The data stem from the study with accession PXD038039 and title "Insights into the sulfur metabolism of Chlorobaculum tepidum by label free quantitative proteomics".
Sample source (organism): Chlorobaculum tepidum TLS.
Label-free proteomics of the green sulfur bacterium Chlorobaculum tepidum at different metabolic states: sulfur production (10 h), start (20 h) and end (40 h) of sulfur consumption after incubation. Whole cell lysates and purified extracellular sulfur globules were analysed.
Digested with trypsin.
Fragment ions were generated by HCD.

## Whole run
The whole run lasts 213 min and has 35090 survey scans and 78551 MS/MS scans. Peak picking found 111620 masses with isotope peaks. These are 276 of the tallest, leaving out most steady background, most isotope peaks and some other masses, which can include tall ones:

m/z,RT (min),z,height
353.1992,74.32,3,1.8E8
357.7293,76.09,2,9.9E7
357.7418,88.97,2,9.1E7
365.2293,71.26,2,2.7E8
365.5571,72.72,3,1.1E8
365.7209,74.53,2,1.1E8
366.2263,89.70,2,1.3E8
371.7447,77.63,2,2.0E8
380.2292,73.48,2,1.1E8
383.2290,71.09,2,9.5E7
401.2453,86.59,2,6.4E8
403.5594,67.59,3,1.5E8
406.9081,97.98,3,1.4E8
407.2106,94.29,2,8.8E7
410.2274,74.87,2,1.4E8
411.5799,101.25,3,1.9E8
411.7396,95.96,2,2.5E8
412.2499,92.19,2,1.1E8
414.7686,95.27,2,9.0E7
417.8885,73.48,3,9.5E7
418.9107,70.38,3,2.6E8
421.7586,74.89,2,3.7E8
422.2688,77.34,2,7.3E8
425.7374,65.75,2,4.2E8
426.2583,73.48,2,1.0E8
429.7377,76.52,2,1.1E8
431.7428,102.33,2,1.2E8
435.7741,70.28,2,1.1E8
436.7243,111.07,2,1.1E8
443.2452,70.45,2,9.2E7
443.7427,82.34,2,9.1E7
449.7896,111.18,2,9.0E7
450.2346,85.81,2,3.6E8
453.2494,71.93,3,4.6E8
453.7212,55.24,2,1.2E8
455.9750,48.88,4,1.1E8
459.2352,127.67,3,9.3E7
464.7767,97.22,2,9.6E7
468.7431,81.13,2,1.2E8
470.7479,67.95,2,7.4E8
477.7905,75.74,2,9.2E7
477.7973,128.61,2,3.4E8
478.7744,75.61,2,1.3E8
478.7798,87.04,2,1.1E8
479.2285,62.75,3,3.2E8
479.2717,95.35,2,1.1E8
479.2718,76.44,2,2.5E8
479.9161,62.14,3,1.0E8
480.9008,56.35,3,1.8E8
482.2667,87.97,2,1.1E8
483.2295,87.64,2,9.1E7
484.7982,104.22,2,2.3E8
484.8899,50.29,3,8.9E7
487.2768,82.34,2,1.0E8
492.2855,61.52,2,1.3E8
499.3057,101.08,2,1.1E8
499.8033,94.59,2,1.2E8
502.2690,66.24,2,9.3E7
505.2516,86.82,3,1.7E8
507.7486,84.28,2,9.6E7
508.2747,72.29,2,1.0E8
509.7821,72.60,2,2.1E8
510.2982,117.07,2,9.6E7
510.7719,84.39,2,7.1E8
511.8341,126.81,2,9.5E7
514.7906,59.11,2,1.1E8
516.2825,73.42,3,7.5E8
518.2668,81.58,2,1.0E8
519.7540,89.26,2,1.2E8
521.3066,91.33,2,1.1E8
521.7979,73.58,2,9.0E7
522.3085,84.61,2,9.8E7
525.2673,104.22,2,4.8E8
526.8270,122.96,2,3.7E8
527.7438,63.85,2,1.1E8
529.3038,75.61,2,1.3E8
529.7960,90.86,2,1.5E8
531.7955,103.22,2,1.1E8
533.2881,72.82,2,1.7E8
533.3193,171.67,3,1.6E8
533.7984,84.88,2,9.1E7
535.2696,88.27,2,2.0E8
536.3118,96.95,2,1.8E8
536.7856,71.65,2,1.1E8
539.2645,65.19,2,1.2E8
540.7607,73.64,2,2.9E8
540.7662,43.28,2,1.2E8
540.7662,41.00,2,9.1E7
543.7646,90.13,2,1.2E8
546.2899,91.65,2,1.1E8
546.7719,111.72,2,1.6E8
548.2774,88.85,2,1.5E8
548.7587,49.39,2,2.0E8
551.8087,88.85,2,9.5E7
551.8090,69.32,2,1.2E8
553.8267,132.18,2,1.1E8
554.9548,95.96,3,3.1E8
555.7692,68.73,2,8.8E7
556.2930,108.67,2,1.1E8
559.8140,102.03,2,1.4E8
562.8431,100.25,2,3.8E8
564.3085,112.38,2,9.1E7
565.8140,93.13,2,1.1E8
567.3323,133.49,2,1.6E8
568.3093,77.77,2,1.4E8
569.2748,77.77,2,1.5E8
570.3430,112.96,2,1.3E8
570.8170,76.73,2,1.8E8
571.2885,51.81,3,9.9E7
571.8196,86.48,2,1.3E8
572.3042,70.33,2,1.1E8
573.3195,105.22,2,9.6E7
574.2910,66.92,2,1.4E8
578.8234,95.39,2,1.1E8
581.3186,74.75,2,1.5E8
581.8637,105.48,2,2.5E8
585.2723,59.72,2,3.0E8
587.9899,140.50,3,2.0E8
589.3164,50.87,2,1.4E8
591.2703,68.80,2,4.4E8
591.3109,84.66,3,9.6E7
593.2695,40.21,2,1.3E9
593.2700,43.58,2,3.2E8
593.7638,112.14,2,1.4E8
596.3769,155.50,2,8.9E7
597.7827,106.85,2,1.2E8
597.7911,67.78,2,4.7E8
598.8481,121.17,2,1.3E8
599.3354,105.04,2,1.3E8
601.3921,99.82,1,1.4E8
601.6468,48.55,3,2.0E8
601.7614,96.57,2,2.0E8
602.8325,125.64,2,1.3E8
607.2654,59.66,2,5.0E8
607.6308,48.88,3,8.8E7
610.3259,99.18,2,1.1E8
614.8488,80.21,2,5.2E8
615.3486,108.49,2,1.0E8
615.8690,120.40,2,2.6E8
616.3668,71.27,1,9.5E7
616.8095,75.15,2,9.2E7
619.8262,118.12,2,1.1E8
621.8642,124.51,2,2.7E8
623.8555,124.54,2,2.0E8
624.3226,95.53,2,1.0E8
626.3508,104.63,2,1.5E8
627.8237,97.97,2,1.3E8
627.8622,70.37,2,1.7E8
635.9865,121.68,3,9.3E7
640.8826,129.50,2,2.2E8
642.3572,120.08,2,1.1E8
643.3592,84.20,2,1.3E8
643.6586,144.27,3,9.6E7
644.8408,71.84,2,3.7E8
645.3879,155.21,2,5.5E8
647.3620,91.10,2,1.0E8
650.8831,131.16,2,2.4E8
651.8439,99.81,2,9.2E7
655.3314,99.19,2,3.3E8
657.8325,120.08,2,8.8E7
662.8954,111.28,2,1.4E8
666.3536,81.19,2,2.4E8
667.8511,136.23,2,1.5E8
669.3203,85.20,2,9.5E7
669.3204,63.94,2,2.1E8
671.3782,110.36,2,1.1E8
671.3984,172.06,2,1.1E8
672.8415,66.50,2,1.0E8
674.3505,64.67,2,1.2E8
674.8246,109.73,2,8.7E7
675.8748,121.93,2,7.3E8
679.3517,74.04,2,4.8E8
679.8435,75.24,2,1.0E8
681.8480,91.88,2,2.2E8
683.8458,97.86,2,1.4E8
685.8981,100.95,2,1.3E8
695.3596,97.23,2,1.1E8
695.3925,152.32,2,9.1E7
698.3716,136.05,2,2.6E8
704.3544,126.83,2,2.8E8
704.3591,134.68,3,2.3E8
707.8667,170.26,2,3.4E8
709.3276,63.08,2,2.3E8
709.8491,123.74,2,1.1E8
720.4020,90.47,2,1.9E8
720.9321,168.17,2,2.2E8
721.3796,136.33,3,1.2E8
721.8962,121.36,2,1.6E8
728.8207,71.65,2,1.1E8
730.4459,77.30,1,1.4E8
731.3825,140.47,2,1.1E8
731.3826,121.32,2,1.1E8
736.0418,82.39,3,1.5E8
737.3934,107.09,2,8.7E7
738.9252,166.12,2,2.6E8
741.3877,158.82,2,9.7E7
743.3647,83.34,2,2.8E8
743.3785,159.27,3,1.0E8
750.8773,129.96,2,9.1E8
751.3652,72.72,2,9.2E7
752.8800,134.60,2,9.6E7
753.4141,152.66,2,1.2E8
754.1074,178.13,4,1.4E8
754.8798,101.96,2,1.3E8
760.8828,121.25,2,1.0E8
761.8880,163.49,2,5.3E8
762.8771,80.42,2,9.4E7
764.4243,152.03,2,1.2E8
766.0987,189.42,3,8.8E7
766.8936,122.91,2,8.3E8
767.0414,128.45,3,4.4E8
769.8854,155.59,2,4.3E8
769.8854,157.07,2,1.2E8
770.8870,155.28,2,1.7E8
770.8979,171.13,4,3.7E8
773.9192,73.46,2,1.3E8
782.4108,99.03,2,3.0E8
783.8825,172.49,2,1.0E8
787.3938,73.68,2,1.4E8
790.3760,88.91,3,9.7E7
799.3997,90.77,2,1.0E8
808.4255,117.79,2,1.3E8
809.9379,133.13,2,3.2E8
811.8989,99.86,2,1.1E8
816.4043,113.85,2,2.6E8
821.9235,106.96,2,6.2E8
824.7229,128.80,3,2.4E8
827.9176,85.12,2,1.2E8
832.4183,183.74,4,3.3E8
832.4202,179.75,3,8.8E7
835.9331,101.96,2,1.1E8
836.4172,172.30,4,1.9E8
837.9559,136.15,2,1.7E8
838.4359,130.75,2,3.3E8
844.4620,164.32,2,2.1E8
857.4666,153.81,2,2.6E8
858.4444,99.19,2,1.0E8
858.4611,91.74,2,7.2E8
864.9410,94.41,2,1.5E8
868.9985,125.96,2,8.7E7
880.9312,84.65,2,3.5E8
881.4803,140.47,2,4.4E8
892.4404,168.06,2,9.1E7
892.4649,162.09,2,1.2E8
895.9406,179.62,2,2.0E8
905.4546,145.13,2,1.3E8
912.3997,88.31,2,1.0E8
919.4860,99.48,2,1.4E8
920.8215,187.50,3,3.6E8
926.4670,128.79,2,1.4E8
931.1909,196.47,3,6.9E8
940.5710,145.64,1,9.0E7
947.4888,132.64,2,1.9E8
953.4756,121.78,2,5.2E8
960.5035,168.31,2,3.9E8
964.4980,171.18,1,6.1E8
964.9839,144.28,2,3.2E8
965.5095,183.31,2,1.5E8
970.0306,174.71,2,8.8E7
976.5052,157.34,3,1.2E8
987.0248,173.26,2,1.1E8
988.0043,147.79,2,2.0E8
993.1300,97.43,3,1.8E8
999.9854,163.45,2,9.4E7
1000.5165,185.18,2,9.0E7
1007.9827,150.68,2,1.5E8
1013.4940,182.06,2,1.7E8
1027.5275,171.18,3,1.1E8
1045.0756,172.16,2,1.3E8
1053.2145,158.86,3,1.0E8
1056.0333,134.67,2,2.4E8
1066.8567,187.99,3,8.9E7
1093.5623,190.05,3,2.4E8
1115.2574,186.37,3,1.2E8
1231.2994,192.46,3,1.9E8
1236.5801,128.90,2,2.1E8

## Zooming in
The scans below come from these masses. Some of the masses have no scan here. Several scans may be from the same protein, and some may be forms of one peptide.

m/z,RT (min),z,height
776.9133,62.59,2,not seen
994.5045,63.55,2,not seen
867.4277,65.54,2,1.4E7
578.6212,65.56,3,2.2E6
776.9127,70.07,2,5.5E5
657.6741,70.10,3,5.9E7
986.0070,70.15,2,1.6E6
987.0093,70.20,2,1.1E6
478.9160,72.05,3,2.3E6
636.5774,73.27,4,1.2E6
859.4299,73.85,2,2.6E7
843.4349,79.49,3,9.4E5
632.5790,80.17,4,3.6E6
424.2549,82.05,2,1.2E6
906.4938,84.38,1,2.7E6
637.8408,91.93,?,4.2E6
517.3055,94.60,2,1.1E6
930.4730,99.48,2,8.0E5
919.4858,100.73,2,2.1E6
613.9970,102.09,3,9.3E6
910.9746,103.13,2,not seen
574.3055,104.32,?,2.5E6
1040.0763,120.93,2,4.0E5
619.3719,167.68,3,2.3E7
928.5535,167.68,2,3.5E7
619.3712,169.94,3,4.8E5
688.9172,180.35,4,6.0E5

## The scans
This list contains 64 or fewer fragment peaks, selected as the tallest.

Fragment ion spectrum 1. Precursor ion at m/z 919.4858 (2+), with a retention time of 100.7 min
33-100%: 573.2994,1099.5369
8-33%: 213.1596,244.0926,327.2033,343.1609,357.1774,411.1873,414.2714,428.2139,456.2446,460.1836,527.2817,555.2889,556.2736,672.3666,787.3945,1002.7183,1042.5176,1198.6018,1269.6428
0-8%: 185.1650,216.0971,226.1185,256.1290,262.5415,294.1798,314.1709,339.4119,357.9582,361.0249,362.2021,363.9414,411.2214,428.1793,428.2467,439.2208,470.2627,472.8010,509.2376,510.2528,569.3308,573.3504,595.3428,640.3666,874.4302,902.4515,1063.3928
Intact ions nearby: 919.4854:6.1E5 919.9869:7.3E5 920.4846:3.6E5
Shortlist:
1. IVNELAVGPASDVPNGTGK (prob. 99%)
Source protein: Cytochrome b6-f complex iron-sulfur subunit (petC, Q9F722)
Peak annotations: 362.2021 is y4, 573.2994 is y6, 672.3666 is y7, 787.3945 is y8, 874.4302 is y9, 1042.5176 is y11, 1099.5369 is y12, 1198.6018 is y13, 1269.6428 is y14, 213.1596 is b2, 327.2033 is b3, 456.2446 is b4, 569.3308 is b5, 640.3666 is b6, 555.2889 is y6-H2O, 556.2736 is y6-NH3, 439.2208 is b4-NH3, 185.1650 is a2, 216.0971 is internal GTG, 226.1185 is internal GPA, 244.0926 is internal NE, 256.1290 is internal PAS, 314.1709 is internal ELA, 343.1609 is internal VNE, 357.1774 is internal NEL, 428.2139 is internal NELA

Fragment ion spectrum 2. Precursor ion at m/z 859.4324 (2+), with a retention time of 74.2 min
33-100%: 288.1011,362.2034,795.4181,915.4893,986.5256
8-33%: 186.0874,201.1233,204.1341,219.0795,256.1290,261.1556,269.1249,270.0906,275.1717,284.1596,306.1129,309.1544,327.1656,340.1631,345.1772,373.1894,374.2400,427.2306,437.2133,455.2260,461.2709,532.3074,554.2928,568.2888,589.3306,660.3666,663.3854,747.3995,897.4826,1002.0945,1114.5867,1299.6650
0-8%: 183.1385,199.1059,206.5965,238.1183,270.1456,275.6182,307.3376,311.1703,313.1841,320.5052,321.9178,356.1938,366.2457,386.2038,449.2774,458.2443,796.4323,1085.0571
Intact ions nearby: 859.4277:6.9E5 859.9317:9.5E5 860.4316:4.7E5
Shortlist:
1. MSSLGQGAAPASAGAVTGGK (prob. 99%)
Source protein: Cytochrome b6-f complex iron-sulfur subunit (petC, Q9F722)
Peak annotations: 204.1341 is y2, 261.1556 is y3, 362.2034 is y4, 461.2709 is y5, 532.3074 is y6, 589.3306 is y7, 660.3666 is y8, 747.3995 is y9, 915.4893 is y11, 458.2443 is y11++, 986.5256 is y12, 1114.5867 is y14, 1299.6650 is y16, 219.0795 is b2, 306.1129 is b3, 345.1772 is y4-NH3, 897.4826 is y11-H2O, 288.1011 is b3-H2O, 186.0874 is internal GQ, 201.1233 is internal SL, 238.1183 is internal PAS-H2O, 256.1290 is internal PAS, 311.1703 is internal AAPA, 327.1656 is internal APAS, 356.1938 is internal LGQG, 386.2038 is internal SLGQ, 455.2260 is internal PASAGA

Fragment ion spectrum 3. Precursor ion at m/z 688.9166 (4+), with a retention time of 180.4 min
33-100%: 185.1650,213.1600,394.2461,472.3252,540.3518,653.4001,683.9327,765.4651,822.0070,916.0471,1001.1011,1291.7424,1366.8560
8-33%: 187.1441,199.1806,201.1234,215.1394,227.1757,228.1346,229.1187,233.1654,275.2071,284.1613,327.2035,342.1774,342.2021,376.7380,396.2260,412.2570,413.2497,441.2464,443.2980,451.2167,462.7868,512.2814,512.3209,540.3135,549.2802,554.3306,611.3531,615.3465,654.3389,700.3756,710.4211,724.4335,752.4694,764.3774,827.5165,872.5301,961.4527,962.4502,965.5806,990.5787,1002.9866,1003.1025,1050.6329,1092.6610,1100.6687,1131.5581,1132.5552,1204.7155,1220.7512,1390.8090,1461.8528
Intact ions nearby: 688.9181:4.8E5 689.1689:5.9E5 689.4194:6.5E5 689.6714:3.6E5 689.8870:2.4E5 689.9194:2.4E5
Shortlist:
1. IVGGVGAVVAVSTLYPVVRYIVPPAKK (prob. 99%)
Source protein: Cytochrome b6-f complex iron-sulfur subunit (petC, Q9F722)
Peak annotations: 275.2071 is y2, 443.2980 is y4, 540.3518 is y5, 1366.8560 is y12, 683.9327 is y12++, 765.4651 is y13++, 822.0070 is y14++, 872.5301 is y15++, 916.0471 is y16++, 965.5806 is y17++, 1001.1011 is y18++, 1050.6329 is y19++, 213.1600 is b2, 327.2035 is b4, 554.3306 is b7, 653.4001 is b8, 752.4694 is b9, 185.1650 is a2, 187.1441 is internal TL-CO, 215.1394 is internal TL, 228.1346 is internal VGA, 394.2461 is internal PPAK

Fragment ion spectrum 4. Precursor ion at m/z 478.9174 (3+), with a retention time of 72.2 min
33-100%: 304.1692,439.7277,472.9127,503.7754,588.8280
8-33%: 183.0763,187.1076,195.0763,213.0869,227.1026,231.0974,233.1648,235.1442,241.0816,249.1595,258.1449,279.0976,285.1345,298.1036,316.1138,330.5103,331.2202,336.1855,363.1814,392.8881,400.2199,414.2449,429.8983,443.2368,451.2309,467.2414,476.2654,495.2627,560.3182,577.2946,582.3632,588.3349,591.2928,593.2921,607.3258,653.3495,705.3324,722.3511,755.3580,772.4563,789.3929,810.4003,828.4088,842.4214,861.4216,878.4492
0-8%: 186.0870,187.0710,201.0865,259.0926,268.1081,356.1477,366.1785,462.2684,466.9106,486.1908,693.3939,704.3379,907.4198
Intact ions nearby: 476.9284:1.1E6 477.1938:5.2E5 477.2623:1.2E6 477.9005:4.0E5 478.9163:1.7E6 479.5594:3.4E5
Shortlist:
1. EEGLKGVDFERR (prob. 99%)
Source protein: Cytochrome b6-f complex iron-sulfur subunit (petC, Q9F722)
Peak annotations: 331.2202 is y2, 607.3258 is y4, 304.1692 is y4++, 722.3511 is y5, 878.4492 is y7, 439.7277 is y7++, 503.7754 is y8++, 560.3182 is y9++, 588.8280 is y10++, 392.8881 is y10+++, 653.3495 is y11++, 259.0926 is b2, 316.1138 is b3, 828.4088 is b8, 443.2368 is y3-NH3, 705.3324 is y5-NH3, 861.4216 is y7-NH3, 495.2627 is y8-NH3++, 241.0816 is b2-H2O, 298.1036 is b3-H2O, 810.4003 is b8-H2O, 231.0974 is a2, 472.9127 is p-H2O+++, 187.0710 is internal EG, 400.2199 is internal KGVD

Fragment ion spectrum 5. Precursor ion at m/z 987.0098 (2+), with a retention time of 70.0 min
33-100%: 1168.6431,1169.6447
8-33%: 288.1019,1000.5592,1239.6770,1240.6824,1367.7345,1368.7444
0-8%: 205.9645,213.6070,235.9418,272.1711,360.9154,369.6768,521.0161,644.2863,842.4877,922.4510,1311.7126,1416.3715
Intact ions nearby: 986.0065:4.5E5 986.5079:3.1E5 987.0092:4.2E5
Shortlist:
1. MSSLGQGAAPASAGAVTGGKPR isolated at M+2 (prob. 90%)
Source protein: Cytochrome b6-f complex iron-sulfur subunit (petC, Q9F722)
Peak annotations: 272.1711 is y2, 842.4877 is y9, 1000.5592 is y11, 1168.6431 is y13, 1239.6770 is y14, 1367.7345 is y16, 288.1019 is b3-H2O, 1169.6447 is y13 isotope, 1240.6824 is y14 isotope, 1368.7444 is y16 isotope

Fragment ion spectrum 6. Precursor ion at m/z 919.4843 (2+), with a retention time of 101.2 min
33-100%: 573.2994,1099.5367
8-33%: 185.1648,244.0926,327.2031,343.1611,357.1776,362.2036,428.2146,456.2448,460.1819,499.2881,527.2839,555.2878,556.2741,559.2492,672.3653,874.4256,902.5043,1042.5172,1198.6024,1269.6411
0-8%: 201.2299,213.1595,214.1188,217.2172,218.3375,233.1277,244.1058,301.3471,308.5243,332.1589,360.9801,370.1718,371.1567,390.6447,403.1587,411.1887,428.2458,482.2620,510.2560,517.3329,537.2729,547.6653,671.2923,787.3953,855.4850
Same precursor as scan 1. Recurring here: scan 1's y6, y7, y8, y9, y11, y12, y13 and y14.
Shortlist:
1. IVNELAVGPASDVPNGTGK (prob. 99%)
Source protein: Cytochrome b6-f complex iron-sulfur subunit (petC, Q9F722)
Peak annotations: 362.2036 is y4, 573.2994 is y6, 672.3653 is y7, 787.3953 is y8, 874.4256 is y9, 1042.5172 is y11, 1099.5367 is y12, 1198.6024 is y13, 1269.6411 is y14, 213.1595 is b2, 327.2031 is b3, 456.2448 is b4, 555.2878 is y6-H2O, 556.2741 is y6-NH3, 185.1648 is a2, 214.1188 is internal VN, 244.0926 is internal NE, 343.1611 is internal VNE, 357.1776 is internal NEL, 370.1718 is internal PNGT, 371.1567 is internal PASD, 428.2146 is internal NELA

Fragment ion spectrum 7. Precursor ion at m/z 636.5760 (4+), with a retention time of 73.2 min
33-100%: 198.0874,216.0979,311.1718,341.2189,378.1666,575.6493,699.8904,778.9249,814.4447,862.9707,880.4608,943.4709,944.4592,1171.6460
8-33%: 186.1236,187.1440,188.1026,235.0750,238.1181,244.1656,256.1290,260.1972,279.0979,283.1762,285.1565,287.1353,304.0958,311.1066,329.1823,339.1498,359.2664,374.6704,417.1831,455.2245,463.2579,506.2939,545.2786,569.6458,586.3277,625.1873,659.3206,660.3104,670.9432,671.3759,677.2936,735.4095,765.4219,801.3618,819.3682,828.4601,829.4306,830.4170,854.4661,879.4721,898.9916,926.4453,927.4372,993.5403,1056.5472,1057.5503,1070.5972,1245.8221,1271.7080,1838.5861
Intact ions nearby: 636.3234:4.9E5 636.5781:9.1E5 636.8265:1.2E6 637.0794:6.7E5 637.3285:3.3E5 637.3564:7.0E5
Shortlist:
1. M[Oxidation]SSLGQGAAPASAGAVTGGKPREEGLK (prob. 90%)
Source protein: Cytochrome b6-f complex iron-sulfur subunit (petC, Q9F722)
Peak annotations: 260.1972 is y2, 828.4601 is y7, 1070.5972 is y10, 1171.6460 is y11, 586.3277 is y11++, 671.3759 is y13++, 699.8904 is y14++, 735.4095 is y15++, 778.9249 is y16++, 814.4447 is y17++, 862.9707 is y18++, 575.6493 is y18+++, 235.0750 is b2, 677.2936 is b7, 819.3682 is b9, 304.0958 is b3-H2O, 417.1831 is b4-H2O, 801.3618 is b9-H2O, 198.0874 is internal SAG-H2O, 216.0979 is internal SAG, 238.1181 is internal PAS-H2O, 256.1290 is internal PAS, 283.1762 is internal GKP, 287.1353 is internal ASAG, 311.1718 is internal AAPA, 329.1823 is internal GAVT, 455.2245 is internal PASAGA

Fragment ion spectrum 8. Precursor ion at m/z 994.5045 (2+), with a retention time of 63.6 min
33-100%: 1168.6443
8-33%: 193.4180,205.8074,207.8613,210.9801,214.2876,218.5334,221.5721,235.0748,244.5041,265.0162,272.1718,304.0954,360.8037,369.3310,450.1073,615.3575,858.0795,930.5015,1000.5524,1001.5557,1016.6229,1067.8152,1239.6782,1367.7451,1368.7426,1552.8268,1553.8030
Shortlist:
1. M[Oxidation]SSLGQGAAPASAGAVTGGKPR isolated at M+1 (prob. 90%)
Source protein: Cytochrome b6-f complex iron-sulfur subunit (petC, Q9F722)
Peak annotations: 272.1718 is y2, 615.3575 is y6, 1000.5524 is y11, 1168.6443 is y13, 1239.6782 is y14, 1367.7451 is y16, 1552.8268 is y18, 235.0748 is b2, 304.0954 is b3-H2O, 1001.5557 is y11 isotope, 1368.7426 is y16 isotope

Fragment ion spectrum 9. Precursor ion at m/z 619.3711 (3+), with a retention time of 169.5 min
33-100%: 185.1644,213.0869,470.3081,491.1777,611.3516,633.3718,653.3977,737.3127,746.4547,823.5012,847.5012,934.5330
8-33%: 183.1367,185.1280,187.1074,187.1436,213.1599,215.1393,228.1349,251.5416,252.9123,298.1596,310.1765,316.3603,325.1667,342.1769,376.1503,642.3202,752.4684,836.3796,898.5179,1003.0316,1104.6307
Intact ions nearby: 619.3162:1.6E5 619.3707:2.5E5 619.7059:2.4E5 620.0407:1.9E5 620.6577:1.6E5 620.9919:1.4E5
Compared with scan 3, the neutral mass is about 896.55 Da lighter. Shared peaks include scan 3's b2, b8 and b9. Shifted by that mass: that scan's y12 to 470.3081 (y4 here).
Shortlist:
1. IVGGVGAVVAVSTLYPVVR (prob. 99%)
Source protein: Cytochrome b6-f complex iron-sulfur subunit (petC, Q9F722)
Peak annotations: 470.3081 is y4, 633.3718 is y5, 746.4547 is y6, 847.5012 is y7, 934.5330 is y8, 1104.6307 is y10, 213.1599 is b2, 653.3977 is b8, 752.4684 is b9, 823.5012 is b10, 185.1644 is a2, 187.1074 is internal VS, 187.1436 is internal TL-CO, 215.1393 is internal TL, 228.1349 is internal VGA

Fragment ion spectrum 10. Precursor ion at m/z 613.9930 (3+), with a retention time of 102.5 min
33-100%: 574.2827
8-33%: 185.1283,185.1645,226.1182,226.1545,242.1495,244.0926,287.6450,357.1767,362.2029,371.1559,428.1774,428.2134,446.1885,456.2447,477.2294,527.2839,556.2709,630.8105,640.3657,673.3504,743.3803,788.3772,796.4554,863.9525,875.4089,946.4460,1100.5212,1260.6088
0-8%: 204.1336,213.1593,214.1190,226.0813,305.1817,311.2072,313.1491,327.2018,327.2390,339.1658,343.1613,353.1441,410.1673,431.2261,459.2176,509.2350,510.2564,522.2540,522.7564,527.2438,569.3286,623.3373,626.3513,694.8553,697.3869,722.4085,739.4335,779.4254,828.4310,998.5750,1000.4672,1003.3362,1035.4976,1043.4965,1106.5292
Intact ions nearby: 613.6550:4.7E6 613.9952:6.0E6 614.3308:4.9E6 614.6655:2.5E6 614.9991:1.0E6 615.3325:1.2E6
Shortlist:
1. IVNELAVGPASDVPN[Deamidated]GTGK isolated at M+1 (prob. 90%)
Source protein: Cytochrome b6-f complex iron-sulfur subunit (petC, Q9F722)
Peak annotations: 204.1336 is y2, 305.1817 is y3, 362.2029 is y4, 477.2294 is y5, 574.2827 is y6, 287.6450 is y6++, 673.3504 is y7, 788.3772 is y8, 875.4089 is y9, 946.4460 is y10, 1043.4965 is y11, 522.2540 is y11++, 1100.5212 is y12, 213.1593 is b2, 327.2018 is b3, 456.2447 is b4, 569.3286 is b5, 640.3657 is b6, 739.4335 is b7, 796.4554 is b8, 459.2176 is y5-H2O, 556.2709 is y6-H2O, 623.3373 is b6-NH3, 722.4085 is b7-NH3, 779.4254 is b8-NH3, 185.1645 is a2, 185.1283 is internal LA, 214.1190 is internal VN, 226.0813 is internal NE-H2O, 226.1182 is internal GPA, 244.0926 is internal NE, 313.1491 is internal GPAS, 339.1658 is internal NEL-H2O, 343.1613 is internal VNE, 357.1767 is internal NEL, 371.1559 is internal PASD, 428.1774 is internal PN[Deamidated]GTG, 428.2134 is internal NELA, 522.7564 is y11++ isotope

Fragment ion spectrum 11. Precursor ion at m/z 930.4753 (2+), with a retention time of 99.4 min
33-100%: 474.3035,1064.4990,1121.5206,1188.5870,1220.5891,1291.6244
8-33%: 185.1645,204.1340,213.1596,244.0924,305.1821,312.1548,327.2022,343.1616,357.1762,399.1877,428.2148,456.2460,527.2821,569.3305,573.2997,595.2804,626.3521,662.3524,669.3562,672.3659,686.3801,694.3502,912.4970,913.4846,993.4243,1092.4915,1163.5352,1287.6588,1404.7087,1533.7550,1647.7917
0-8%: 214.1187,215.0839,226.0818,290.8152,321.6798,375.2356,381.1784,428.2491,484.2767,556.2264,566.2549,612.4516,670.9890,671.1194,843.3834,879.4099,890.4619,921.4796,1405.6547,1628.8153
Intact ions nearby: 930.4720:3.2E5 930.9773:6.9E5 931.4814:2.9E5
Relative to scan 1, this peptide measures about 21.98 Da heavier. The peaks in common include scan 1's b2, b3, b4, b5, y6 and y7. Shifted by that mass: that scan's y11 to 1064.4990, y12 to 1121.5206, y13 to 1220.5891, y14 to 1291.6244.
Shortlist:
1. IVNELAVGPASDVPNGTGK, carrying a sodium ion in place of a proton (+21.982 Da) at an undetermined site (prob. 90%)
Source protein: Cytochrome b6-f complex iron-sulfur subunit (petC, Q9F722)
Peak annotations: 204.1340 is y2, 305.1821 is y3, 573.2997 is y6, 672.3659 is y7, 1064.4990 is y11, 1121.5206 is y12, 1220.5891 is y13, 1291.6244 is y14, 1404.7087 is y15, 1533.7550 is y16, 1647.7917 is y17, 213.1596 is b2, 327.2022 is b3, 456.2460 is b4, 569.3305 is b5, 1188.5870 is b12, 1287.6588 is b13, 694.3502 is y15-NH3++, 185.1645 is a2, 428.2491 is a4, 921.4796 is p-H2O++, 214.1187 is internal VN, 226.0818 is internal NE-H2O, 244.0924 is internal NE, 343.1616 is internal VNE, 357.1762 is internal NEL, 428.2148 is internal NELA

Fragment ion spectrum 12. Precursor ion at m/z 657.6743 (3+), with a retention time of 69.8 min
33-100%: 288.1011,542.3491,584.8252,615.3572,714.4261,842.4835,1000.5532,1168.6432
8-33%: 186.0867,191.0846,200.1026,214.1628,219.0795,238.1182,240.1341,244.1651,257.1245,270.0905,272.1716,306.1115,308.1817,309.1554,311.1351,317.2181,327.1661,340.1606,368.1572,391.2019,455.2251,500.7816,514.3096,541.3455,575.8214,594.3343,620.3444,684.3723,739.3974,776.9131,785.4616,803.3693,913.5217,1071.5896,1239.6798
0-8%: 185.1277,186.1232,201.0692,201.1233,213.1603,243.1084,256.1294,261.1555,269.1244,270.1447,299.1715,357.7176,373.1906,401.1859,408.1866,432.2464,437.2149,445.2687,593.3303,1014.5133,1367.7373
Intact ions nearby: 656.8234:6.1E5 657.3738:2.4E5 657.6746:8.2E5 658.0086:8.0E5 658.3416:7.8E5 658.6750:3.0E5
Relative to scan 2, the neutral mass is about 253.15 Da heavier. Recurring here: scan 2's b2 and b3. Shifted by that mass: scan 2's y3 to 514.3096 (y5 here), y4 to 615.3572 (y6 here), y5 to 714.4261 (y7 here), y6 to 785.4616 (y8 here), y7 to 842.4835 (y9 here).
Shortlist:
1. MSSLGQGAAPASAGAVTGGKPR (prob. 99%)
Source protein: Cytochrome b6-f complex iron-sulfur subunit (petC, Q9F722)
Peak annotations: 272.1716 is y2, 514.3096 is y5, 615.3572 is y6, 308.1817 is y6++, 714.4261 is y7, 357.7176 is y7++, 785.4616 is y8, 842.4835 is y9, 913.5217 is y10, 1000.5532 is y11, 500.7816 is y11++, 1071.5896 is y12, 1168.6432 is y13, 584.8252 is y13++, 1239.6798 is y14, 620.3444 is y14++, 1367.7373 is y16, 684.3723 is y16++, 776.9131 is y18++, 219.0795 is b2, 306.1115 is b3, 803.3693 is b9, 575.8214 is y13-H2O++, 739.3974 is y17-H2O++, 201.0692 is b2-H2O, 288.1011 is b3-H2O, 401.1859 is b4-H2O, 191.0846 is a2, 186.0867 is internal GQ, 186.1232 is internal GK, 200.1026 is internal GAA, 201.1233 is internal SL, 238.1182 is internal PAS-H2O, 240.1341 is internal AAP, 243.1084 is internal GQG, 256.1294 is internal PAS, 257.1245 is internal QGA, 299.1715 is internal LGQ, 327.1661 is internal APAS, 455.2251 is internal PASAGA

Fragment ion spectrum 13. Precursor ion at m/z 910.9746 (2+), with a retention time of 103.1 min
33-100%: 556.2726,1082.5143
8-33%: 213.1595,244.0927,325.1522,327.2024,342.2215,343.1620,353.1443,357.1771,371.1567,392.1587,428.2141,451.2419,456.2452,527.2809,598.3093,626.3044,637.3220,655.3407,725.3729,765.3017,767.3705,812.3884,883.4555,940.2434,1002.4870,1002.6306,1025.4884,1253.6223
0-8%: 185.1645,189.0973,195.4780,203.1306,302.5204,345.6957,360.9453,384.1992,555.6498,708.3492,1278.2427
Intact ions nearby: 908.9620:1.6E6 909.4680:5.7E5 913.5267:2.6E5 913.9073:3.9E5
Shortlist:
1. IVNELAVGPASDVPN[Ammonia-loss]GTGK (prob. 35%)
Source protein: Cytochrome b6-f complex iron-sulfur subunit (petC, Q9F722), if the peptide is right
Peak annotations: 556.2726 is y6, 655.3407 is y7, 1025.4884 is y11, 1082.5143 is y12, 213.1595 is b2, 327.2024 is b3, 456.2452 is b4, 185.1645 is a2, 325.1522 is internal VNE-H2O, 343.1620 is internal VNE, 353.1443 is internal PN[Ammonia-loss]GT, 357.1771 is internal NEL, 371.1567 is internal PASD, 428.2141 is internal NELA

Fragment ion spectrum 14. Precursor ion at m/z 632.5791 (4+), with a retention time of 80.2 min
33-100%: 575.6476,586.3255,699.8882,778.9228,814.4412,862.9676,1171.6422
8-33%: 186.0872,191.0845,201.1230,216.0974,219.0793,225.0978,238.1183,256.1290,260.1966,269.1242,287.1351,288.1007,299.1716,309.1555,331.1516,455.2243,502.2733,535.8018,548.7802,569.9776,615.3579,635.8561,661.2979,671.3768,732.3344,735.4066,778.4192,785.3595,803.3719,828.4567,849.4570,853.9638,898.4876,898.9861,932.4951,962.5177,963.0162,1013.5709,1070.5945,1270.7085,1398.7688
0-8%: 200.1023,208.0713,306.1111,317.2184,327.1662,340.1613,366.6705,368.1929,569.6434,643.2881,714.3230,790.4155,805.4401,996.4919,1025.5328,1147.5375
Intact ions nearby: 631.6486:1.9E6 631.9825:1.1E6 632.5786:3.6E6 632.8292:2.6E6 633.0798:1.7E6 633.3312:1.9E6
Relative to scan 7, the neutral mass is about 15.99 Da lighter. Recurring here: that scan's y11++, y13++, y14++, y15++, y16++, y17++, y18++ and y18+++. Shifted by that mass: scan 7's b7 to 661.2979, b9 to 803.3719.
Shortlist:
1. MSSLGQGAAPASAGAVTGGKPREEGLK (prob. 99%)
Source protein: Cytochrome b6-f complex iron-sulfur subunit (petC, Q9F722)
Peak annotations: 260.1966 is y2, 317.2184 is y3, 828.4567 is y7, 1013.5709 is y9, 1070.5945 is y10, 535.8018 is y10++, 1171.6422 is y11, 586.3255 is y11++, 1270.7085 is y12, 635.8561 is y12++, 671.3768 is y13++, 1398.7688 is y14, 699.8882 is y14++, 735.4066 is y15++, 778.9228 is y16++, 814.4412 is y17++, 862.9676 is y18++, 575.6476 is y18+++, 898.4876 is y19++, 962.5177 is y21++, 219.0793 is b2, 306.1111 is b3, 661.2979 is b7, 732.3344 is b8, 803.3719 is b9, 805.4401 is y17-H2O++, 853.9638 is y18-H2O++, 288.1007 is b3-H2O, 643.2881 is b7-H2O, 714.3230 is b8-H2O, 785.3595 is b9-H2O, 191.0845 is a2, 186.0872 is internal GQ, 200.1023 is internal GAA, 201.1230 is internal SL, 216.0974 is internal SAG, 238.1183 is internal PAS-H2O, 256.1290 is internal PAS, 287.1351 is internal ASAG, 299.1716 is internal LGQ, 327.1662 is internal APAS, 455.2243 is internal PASAGA, 898.9861 is y19++ isotope, 963.0162 is y21++ isotope

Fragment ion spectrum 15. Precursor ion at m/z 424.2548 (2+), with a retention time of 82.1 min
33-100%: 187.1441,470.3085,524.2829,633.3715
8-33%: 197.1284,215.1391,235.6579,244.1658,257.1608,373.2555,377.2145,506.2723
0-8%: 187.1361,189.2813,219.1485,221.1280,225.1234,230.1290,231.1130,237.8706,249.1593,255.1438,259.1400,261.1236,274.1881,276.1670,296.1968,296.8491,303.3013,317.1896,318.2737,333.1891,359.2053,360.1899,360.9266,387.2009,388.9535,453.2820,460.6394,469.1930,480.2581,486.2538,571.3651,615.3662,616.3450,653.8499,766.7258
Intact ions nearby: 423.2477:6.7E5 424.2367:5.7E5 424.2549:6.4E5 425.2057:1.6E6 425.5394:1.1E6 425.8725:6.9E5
Shortlist:
1. TLYPVVR (prob. 95%)
Source protein: Cytochrome b6-f complex iron-sulfur subunit (petC, Q9F722)
Peak annotations: 274.1881 is y2, 373.2555 is y3, 470.3085 is y4, 235.6579 is y4++, 633.3715 is y5, 317.1896 is y5++, 215.1391 is b2, 257.1608 is y2-NH3, 453.2820 is y4-NH3, 616.3450 is y5-NH3, 197.1284 is b2-H2O, 360.1899 is b3-H2O, 187.1441 is a2, 261.1236 is internal YP, 296.1968 is internal PVV

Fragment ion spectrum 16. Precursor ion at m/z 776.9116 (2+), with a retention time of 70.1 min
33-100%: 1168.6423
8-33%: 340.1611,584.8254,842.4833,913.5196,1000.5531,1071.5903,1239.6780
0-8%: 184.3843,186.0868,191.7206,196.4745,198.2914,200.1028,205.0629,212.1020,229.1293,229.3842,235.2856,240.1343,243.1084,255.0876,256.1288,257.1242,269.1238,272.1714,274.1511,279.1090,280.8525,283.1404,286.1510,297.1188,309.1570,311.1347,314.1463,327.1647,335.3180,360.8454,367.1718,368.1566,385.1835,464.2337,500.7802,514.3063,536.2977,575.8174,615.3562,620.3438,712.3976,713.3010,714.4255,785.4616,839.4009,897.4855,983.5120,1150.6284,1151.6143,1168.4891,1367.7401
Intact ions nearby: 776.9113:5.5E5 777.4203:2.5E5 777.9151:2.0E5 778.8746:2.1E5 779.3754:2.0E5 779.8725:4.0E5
Relative to scan 12, the neutral mass is about 418.19 Da lighter. The two peak together, so the shorter may have broken off the longer in the ion source. Recurring here: that scan's y11, y11++, y12, y13, y13++, y14, y14++ and y16. Shifted by that mass: scan 12's b9 to 385.1835 (b5 here).
Shortlist:
1. GQGAAPASAGAVTGGKPR (prob. 99%)
Source protein: Cytochrome b6-f complex iron-sulfur subunit (petC, Q9F722)
Peak annotations: 272.1714 is y2, 514.3063 is y5, 615.3562 is y6, 714.4255 is y7, 785.4616 is y8, 842.4833 is y9, 913.5196 is y10, 1000.5531 is y11, 500.7802 is y11++, 1071.5903 is y12, 536.2977 is y12++, 1168.6423 is y13, 584.8254 is y13++, 1239.6780 is y14, 620.3438 is y14++, 1367.7401 is y16, 186.0868 is b2, 243.1084 is b3, 314.1463 is b4, 385.1835 is b5, 839.4009 is b11, 1150.6284 is y13-H2O, 1151.6143 is y13-NH3, 575.8174 is y13-H2O++, 297.1188 is b4-NH3, 367.1718 is b5-H2O, 368.1566 is b5-NH3, 286.1510 is a4, 200.1028 is internal GAA, 240.1343 is internal AAP, 256.1288 is internal PAS, 257.1242 is internal QGA, 327.1647 is internal APAS

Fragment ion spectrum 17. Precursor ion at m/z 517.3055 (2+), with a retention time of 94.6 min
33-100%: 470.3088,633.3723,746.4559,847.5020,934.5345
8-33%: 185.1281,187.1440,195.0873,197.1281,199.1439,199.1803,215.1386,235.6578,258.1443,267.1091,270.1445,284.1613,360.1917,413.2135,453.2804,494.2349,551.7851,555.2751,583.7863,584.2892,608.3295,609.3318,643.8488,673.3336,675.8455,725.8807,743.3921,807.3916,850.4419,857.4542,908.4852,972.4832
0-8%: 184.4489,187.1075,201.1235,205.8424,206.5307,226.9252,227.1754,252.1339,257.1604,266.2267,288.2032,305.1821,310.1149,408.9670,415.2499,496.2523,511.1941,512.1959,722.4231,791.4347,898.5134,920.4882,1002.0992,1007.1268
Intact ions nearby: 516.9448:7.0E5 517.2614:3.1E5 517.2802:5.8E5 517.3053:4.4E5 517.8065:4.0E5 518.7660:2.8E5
Against scan 15, this peptide measures about 186.10 Da heavier. Shared peaks include scan 15's y4, y4++ and y5.
Shortlist:
1. VSTLYPVVR (prob. 99%)
Source protein: Cytochrome b6-f complex iron-sulfur subunit (petC, Q9F722)
Peak annotations: 470.3088 is y4, 235.6578 is y4++, 633.3723 is y5, 746.4559 is y6, 847.5020 is y7, 934.5345 is y8, 187.1075 is b2, 257.1604 is y2-NH3, 453.2804 is y4-NH3, 415.2499 is y7-H2O++, 270.1445 is b3-H2O, 187.1440 is internal TL-CO, 197.1281 is internal PV, 199.1439 is internal VV, 215.1386 is internal TL, 360.1917 is internal YPV

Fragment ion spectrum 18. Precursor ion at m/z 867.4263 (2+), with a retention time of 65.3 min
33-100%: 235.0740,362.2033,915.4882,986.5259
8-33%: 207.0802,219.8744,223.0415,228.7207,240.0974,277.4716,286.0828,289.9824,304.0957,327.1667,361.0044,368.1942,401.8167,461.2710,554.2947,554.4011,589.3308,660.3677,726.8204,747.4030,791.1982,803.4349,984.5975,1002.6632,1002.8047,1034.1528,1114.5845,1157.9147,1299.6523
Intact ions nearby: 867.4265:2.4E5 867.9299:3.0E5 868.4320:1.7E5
Relative to scan 2, this peptide measures about 15.99 Da heavier. The peaks in common include that scan's y4, y5, y7, y8, y9, y11, y12 and y14. Shifted by that mass: scan 2's b2 to 235.0740.
Shortlist:
1. M[Oxidation]SSLGQGAAPASAGAVTGGK (prob. 99%)
Source protein: Cytochrome b6-f complex iron-sulfur subunit (petC, Q9F722)
Peak annotations: 362.2033 is y4, 461.2710 is y5, 589.3308 is y7, 660.3677 is y8, 747.4030 is y9, 915.4882 is y11, 986.5259 is y12, 1114.5845 is y14, 235.0740 is b2, 304.0957 is b3-H2O, 207.0802 is a2, 327.1667 is internal APAS

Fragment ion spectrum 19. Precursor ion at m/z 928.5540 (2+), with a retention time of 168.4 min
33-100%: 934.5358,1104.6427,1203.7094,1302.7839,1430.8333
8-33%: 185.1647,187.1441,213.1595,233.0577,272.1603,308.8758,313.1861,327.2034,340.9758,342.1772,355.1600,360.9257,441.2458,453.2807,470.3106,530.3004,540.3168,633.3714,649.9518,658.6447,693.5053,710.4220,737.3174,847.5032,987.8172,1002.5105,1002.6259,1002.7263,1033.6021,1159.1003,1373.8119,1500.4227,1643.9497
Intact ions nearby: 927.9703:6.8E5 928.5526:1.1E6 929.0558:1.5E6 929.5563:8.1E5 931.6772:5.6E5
The same neutral mass as scan 9, at another charge. The peaks in common include that scan's b2, y4, y5, y7, y8 and y10.
Shortlist:
1. IVGGVGAVVAVSTLYPVVR (prob. 99%)
Source protein: Cytochrome b6-f complex iron-sulfur subunit (petC, Q9F722)
Peak annotations: 470.3106 is y4, 633.3714 is y5, 847.5032 is y7, 934.5358 is y8, 1033.6021 is y9, 1104.6427 is y10, 1203.7094 is y11, 1302.7839 is y12, 1373.8119 is y13, 1430.8333 is y14, 1643.9497 is y17, 213.1595 is b2, 327.2034 is b4, 453.2807 is y4-NH3, 185.1647 is a2, 313.1861 is internal VGGV

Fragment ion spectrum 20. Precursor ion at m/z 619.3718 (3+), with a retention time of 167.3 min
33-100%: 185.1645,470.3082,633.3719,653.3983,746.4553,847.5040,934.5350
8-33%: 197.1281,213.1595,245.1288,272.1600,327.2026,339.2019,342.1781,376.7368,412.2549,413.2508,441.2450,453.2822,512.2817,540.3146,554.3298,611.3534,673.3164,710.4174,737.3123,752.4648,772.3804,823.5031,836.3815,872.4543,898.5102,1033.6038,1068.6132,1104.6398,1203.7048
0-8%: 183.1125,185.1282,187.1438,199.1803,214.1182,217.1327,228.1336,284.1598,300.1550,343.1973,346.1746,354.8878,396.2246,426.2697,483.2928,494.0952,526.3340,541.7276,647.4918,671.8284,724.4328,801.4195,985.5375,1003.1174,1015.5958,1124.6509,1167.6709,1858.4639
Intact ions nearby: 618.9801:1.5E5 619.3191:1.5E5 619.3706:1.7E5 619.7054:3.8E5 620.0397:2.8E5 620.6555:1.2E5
The same neutral mass as scan 19, in a different charge state. Recurring here: that scan's b4, y4, y5, y7, y8, y9, y10 and y11.
Shortlist:
1. IVGGVGAVVAVSTLYPVVR (prob. 99%)
Source protein: Cytochrome b6-f complex iron-sulfur subunit (petC, Q9F722)
Peak annotations: 470.3082 is y4, 633.3719 is y5, 746.4553 is y6, 847.5040 is y7, 934.5350 is y8, 1033.6038 is y9, 1104.6398 is y10, 1203.7048 is y11, 213.1595 is b2, 327.2026 is b4, 426.2697 is b5, 483.2928 is b6, 554.3298 is b7, 653.3983 is b8, 752.4648 is b9, 823.5031 is b10, 453.2822 is y4-NH3, 1015.5958 is y9-H2O, 185.1645 is a2, 526.3340 is a7, 197.1281 is internal PV, 214.1182 is internal VGG, 228.1336 is internal VGA

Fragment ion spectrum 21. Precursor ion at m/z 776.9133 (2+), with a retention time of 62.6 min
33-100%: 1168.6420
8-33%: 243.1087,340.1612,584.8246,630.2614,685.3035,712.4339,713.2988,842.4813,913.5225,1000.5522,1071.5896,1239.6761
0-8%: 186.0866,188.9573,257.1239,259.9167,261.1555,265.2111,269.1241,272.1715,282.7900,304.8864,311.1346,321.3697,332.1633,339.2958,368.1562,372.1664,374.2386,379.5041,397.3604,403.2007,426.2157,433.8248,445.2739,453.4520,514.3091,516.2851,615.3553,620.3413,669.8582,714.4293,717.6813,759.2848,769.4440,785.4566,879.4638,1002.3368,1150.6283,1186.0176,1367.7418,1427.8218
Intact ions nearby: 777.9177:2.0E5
The same precursor as scan 16, but 7 min earlier. Shared peaks include scan 16's y10, y11, y12, y13, y13++, y14, y14++ and y16.
Shortlist:
1. GQGAAPASAGAVTGGKPR (prob. 99%)
Source protein: Cytochrome b6-f complex iron-sulfur subunit (petC, Q9F722)
Peak annotations: 272.1715 is y2, 514.3091 is y5, 615.3553 is y6, 714.4293 is y7, 785.4566 is y8, 842.4813 is y9, 913.5225 is y10, 1000.5522 is y11, 1071.5896 is y12, 1168.6420 is y13, 584.8246 is y13++, 1239.6761 is y14, 620.3413 is y14++, 1367.7418 is y16, 186.0866 is b2, 243.1087 is b3, 1150.6283 is y13-H2O, 368.1562 is b5-NH3, 257.1239 is internal QGA

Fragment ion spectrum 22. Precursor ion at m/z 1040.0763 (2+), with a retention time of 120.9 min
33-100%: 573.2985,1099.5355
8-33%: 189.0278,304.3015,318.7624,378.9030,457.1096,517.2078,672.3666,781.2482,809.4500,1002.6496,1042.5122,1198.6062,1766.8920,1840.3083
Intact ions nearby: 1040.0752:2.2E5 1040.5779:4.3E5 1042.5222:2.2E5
Compared with scan 1, this peptide measures about 241.18 Da heavier. The peaks in common include scan 1's y6, y7, y11, y12 and y13.
Shortlist:
1. IKIVNELAVGPASDVPNGTGK (prob. 90%)
Source protein: Cytochrome b6-f complex iron-sulfur subunit (petC, Q9F722)
Peak annotations: 573.2985 is y6, 672.3666 is y7, 1042.5122 is y11, 1099.5355 is y12, 1198.6062 is y13

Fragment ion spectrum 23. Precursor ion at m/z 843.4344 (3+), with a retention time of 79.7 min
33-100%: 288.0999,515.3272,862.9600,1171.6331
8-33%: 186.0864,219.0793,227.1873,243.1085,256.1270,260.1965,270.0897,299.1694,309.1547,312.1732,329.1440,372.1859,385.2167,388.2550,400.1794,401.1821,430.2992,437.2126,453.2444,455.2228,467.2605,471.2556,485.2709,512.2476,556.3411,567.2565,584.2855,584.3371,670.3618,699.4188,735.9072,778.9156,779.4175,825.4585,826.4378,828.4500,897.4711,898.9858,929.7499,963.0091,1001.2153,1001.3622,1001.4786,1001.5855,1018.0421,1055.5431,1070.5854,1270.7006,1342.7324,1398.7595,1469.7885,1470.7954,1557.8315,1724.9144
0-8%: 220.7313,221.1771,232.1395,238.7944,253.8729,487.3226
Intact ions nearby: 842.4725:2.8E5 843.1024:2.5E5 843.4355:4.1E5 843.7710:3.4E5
Shortlist:
1. MSSLGQGAAPASAGAVTGGKPREEGLK isolated at M+1 (prob. 55%)
2. MSSLGQ[Deamidated]GAAPASAGAVTGGKPREEGLK (prob. 30%)
Source protein: Cytochrome b6-f complex iron-sulfur subunit (petC, Q9F722)
Peak annotations (first sequence): 260.1965 is y2, 828.4500 is y7, 1070.5854 is y10, 1171.6331 is y11, 1270.7006 is y12, 1398.7595 is y14, 1469.7885 is y15, 778.9156 is y16++, 1724.9144 is y18, 862.9600 is y18++, 219.0793 is b2, 288.0999 is b3-H2O, 401.1821 is b4-H2O, 243.1085 is internal GQG, 256.1270 is internal PAS, 299.1694 is internal LGQ, 455.2228 is internal PASAGA, 779.4175 is y16++ isotope, 1470.7954 is y15 isotope

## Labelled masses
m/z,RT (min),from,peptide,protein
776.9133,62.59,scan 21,GQGAAPASAGAVTGGKPR,petC
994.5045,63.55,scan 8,M[Oxidation]SSLGQGAAPASAGAVTGGKPR isolated at M+1,petC
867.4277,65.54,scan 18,M[Oxidation]SSLGQGAAPASAGAVTGGK,petC
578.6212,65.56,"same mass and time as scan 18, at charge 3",M[Oxidation]SSLGQGAAPASAGAVTGGK,petC
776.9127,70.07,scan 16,GQGAAPASAGAVTGGKPR,petC
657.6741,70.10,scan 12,MSSLGQGAAPASAGAVTGGKPR,petC
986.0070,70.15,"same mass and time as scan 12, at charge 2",MSSLGQGAAPASAGAVTGGKPR,petC
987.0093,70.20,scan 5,MSSLGQGAAPASAGAVTGGKPR isolated at M+2,petC
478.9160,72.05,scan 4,EEGLKGVDFERR,petC
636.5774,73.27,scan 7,M[Oxidation]SSLGQGAAPASAGAVTGGKPREEGLK,petC
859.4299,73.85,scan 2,MSSLGQGAAPASAGAVTGGK,petC
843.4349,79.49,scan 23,MSSLGQGAAPASAGAVTGGKPREEGLK isolated at M+1 (uncertain),petC
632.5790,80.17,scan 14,MSSLGQGAAPASAGAVTGGKPREEGLK,petC
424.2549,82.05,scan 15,TLYPVVR,petC
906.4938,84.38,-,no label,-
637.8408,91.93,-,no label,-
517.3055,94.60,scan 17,VSTLYPVVR,petC
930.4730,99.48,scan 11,IVNELAVGPASDVPNGTGK with a sodium ion in place of a proton (+21.982 Da) (unlocalised),petC
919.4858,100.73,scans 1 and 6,IVNELAVGPASDVPNGTGK,petC
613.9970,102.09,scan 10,IVNELAVGPASDVPN[Deamidated]GTGK isolated at M+1,petC
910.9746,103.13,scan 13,IVNELAVGPASDVPN[Ammonia-loss]GTGK (only a guess),"petC, if the peptide is right"
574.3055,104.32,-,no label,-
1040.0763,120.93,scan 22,IKIVNELAVGPASDVPNGTGK,petC
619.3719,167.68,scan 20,IVGGVGAVVAVSTLYPVVR,petC
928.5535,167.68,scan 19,IVGGVGAVVAVSTLYPVVR,petC
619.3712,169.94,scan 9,IVGGVGAVVAVSTLYPVVR,petC
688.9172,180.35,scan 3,IVGGVGAVVAVSTLYPVVRYIVPPAKK,petC

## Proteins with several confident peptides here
- Scans 1, 2, 3, 4, 5, 6, 7, 8, 9, 10, 11, 12, 14, 15, 16, 17, 18, 19, 20, 21, 22 and 23: 11 peptides of Cytochrome b6-f complex iron-sulfur subunit (petC, Q9F722). These scans cover residues 13-46 and 52-99 of its 181 residues. Scan 13 may belong here too.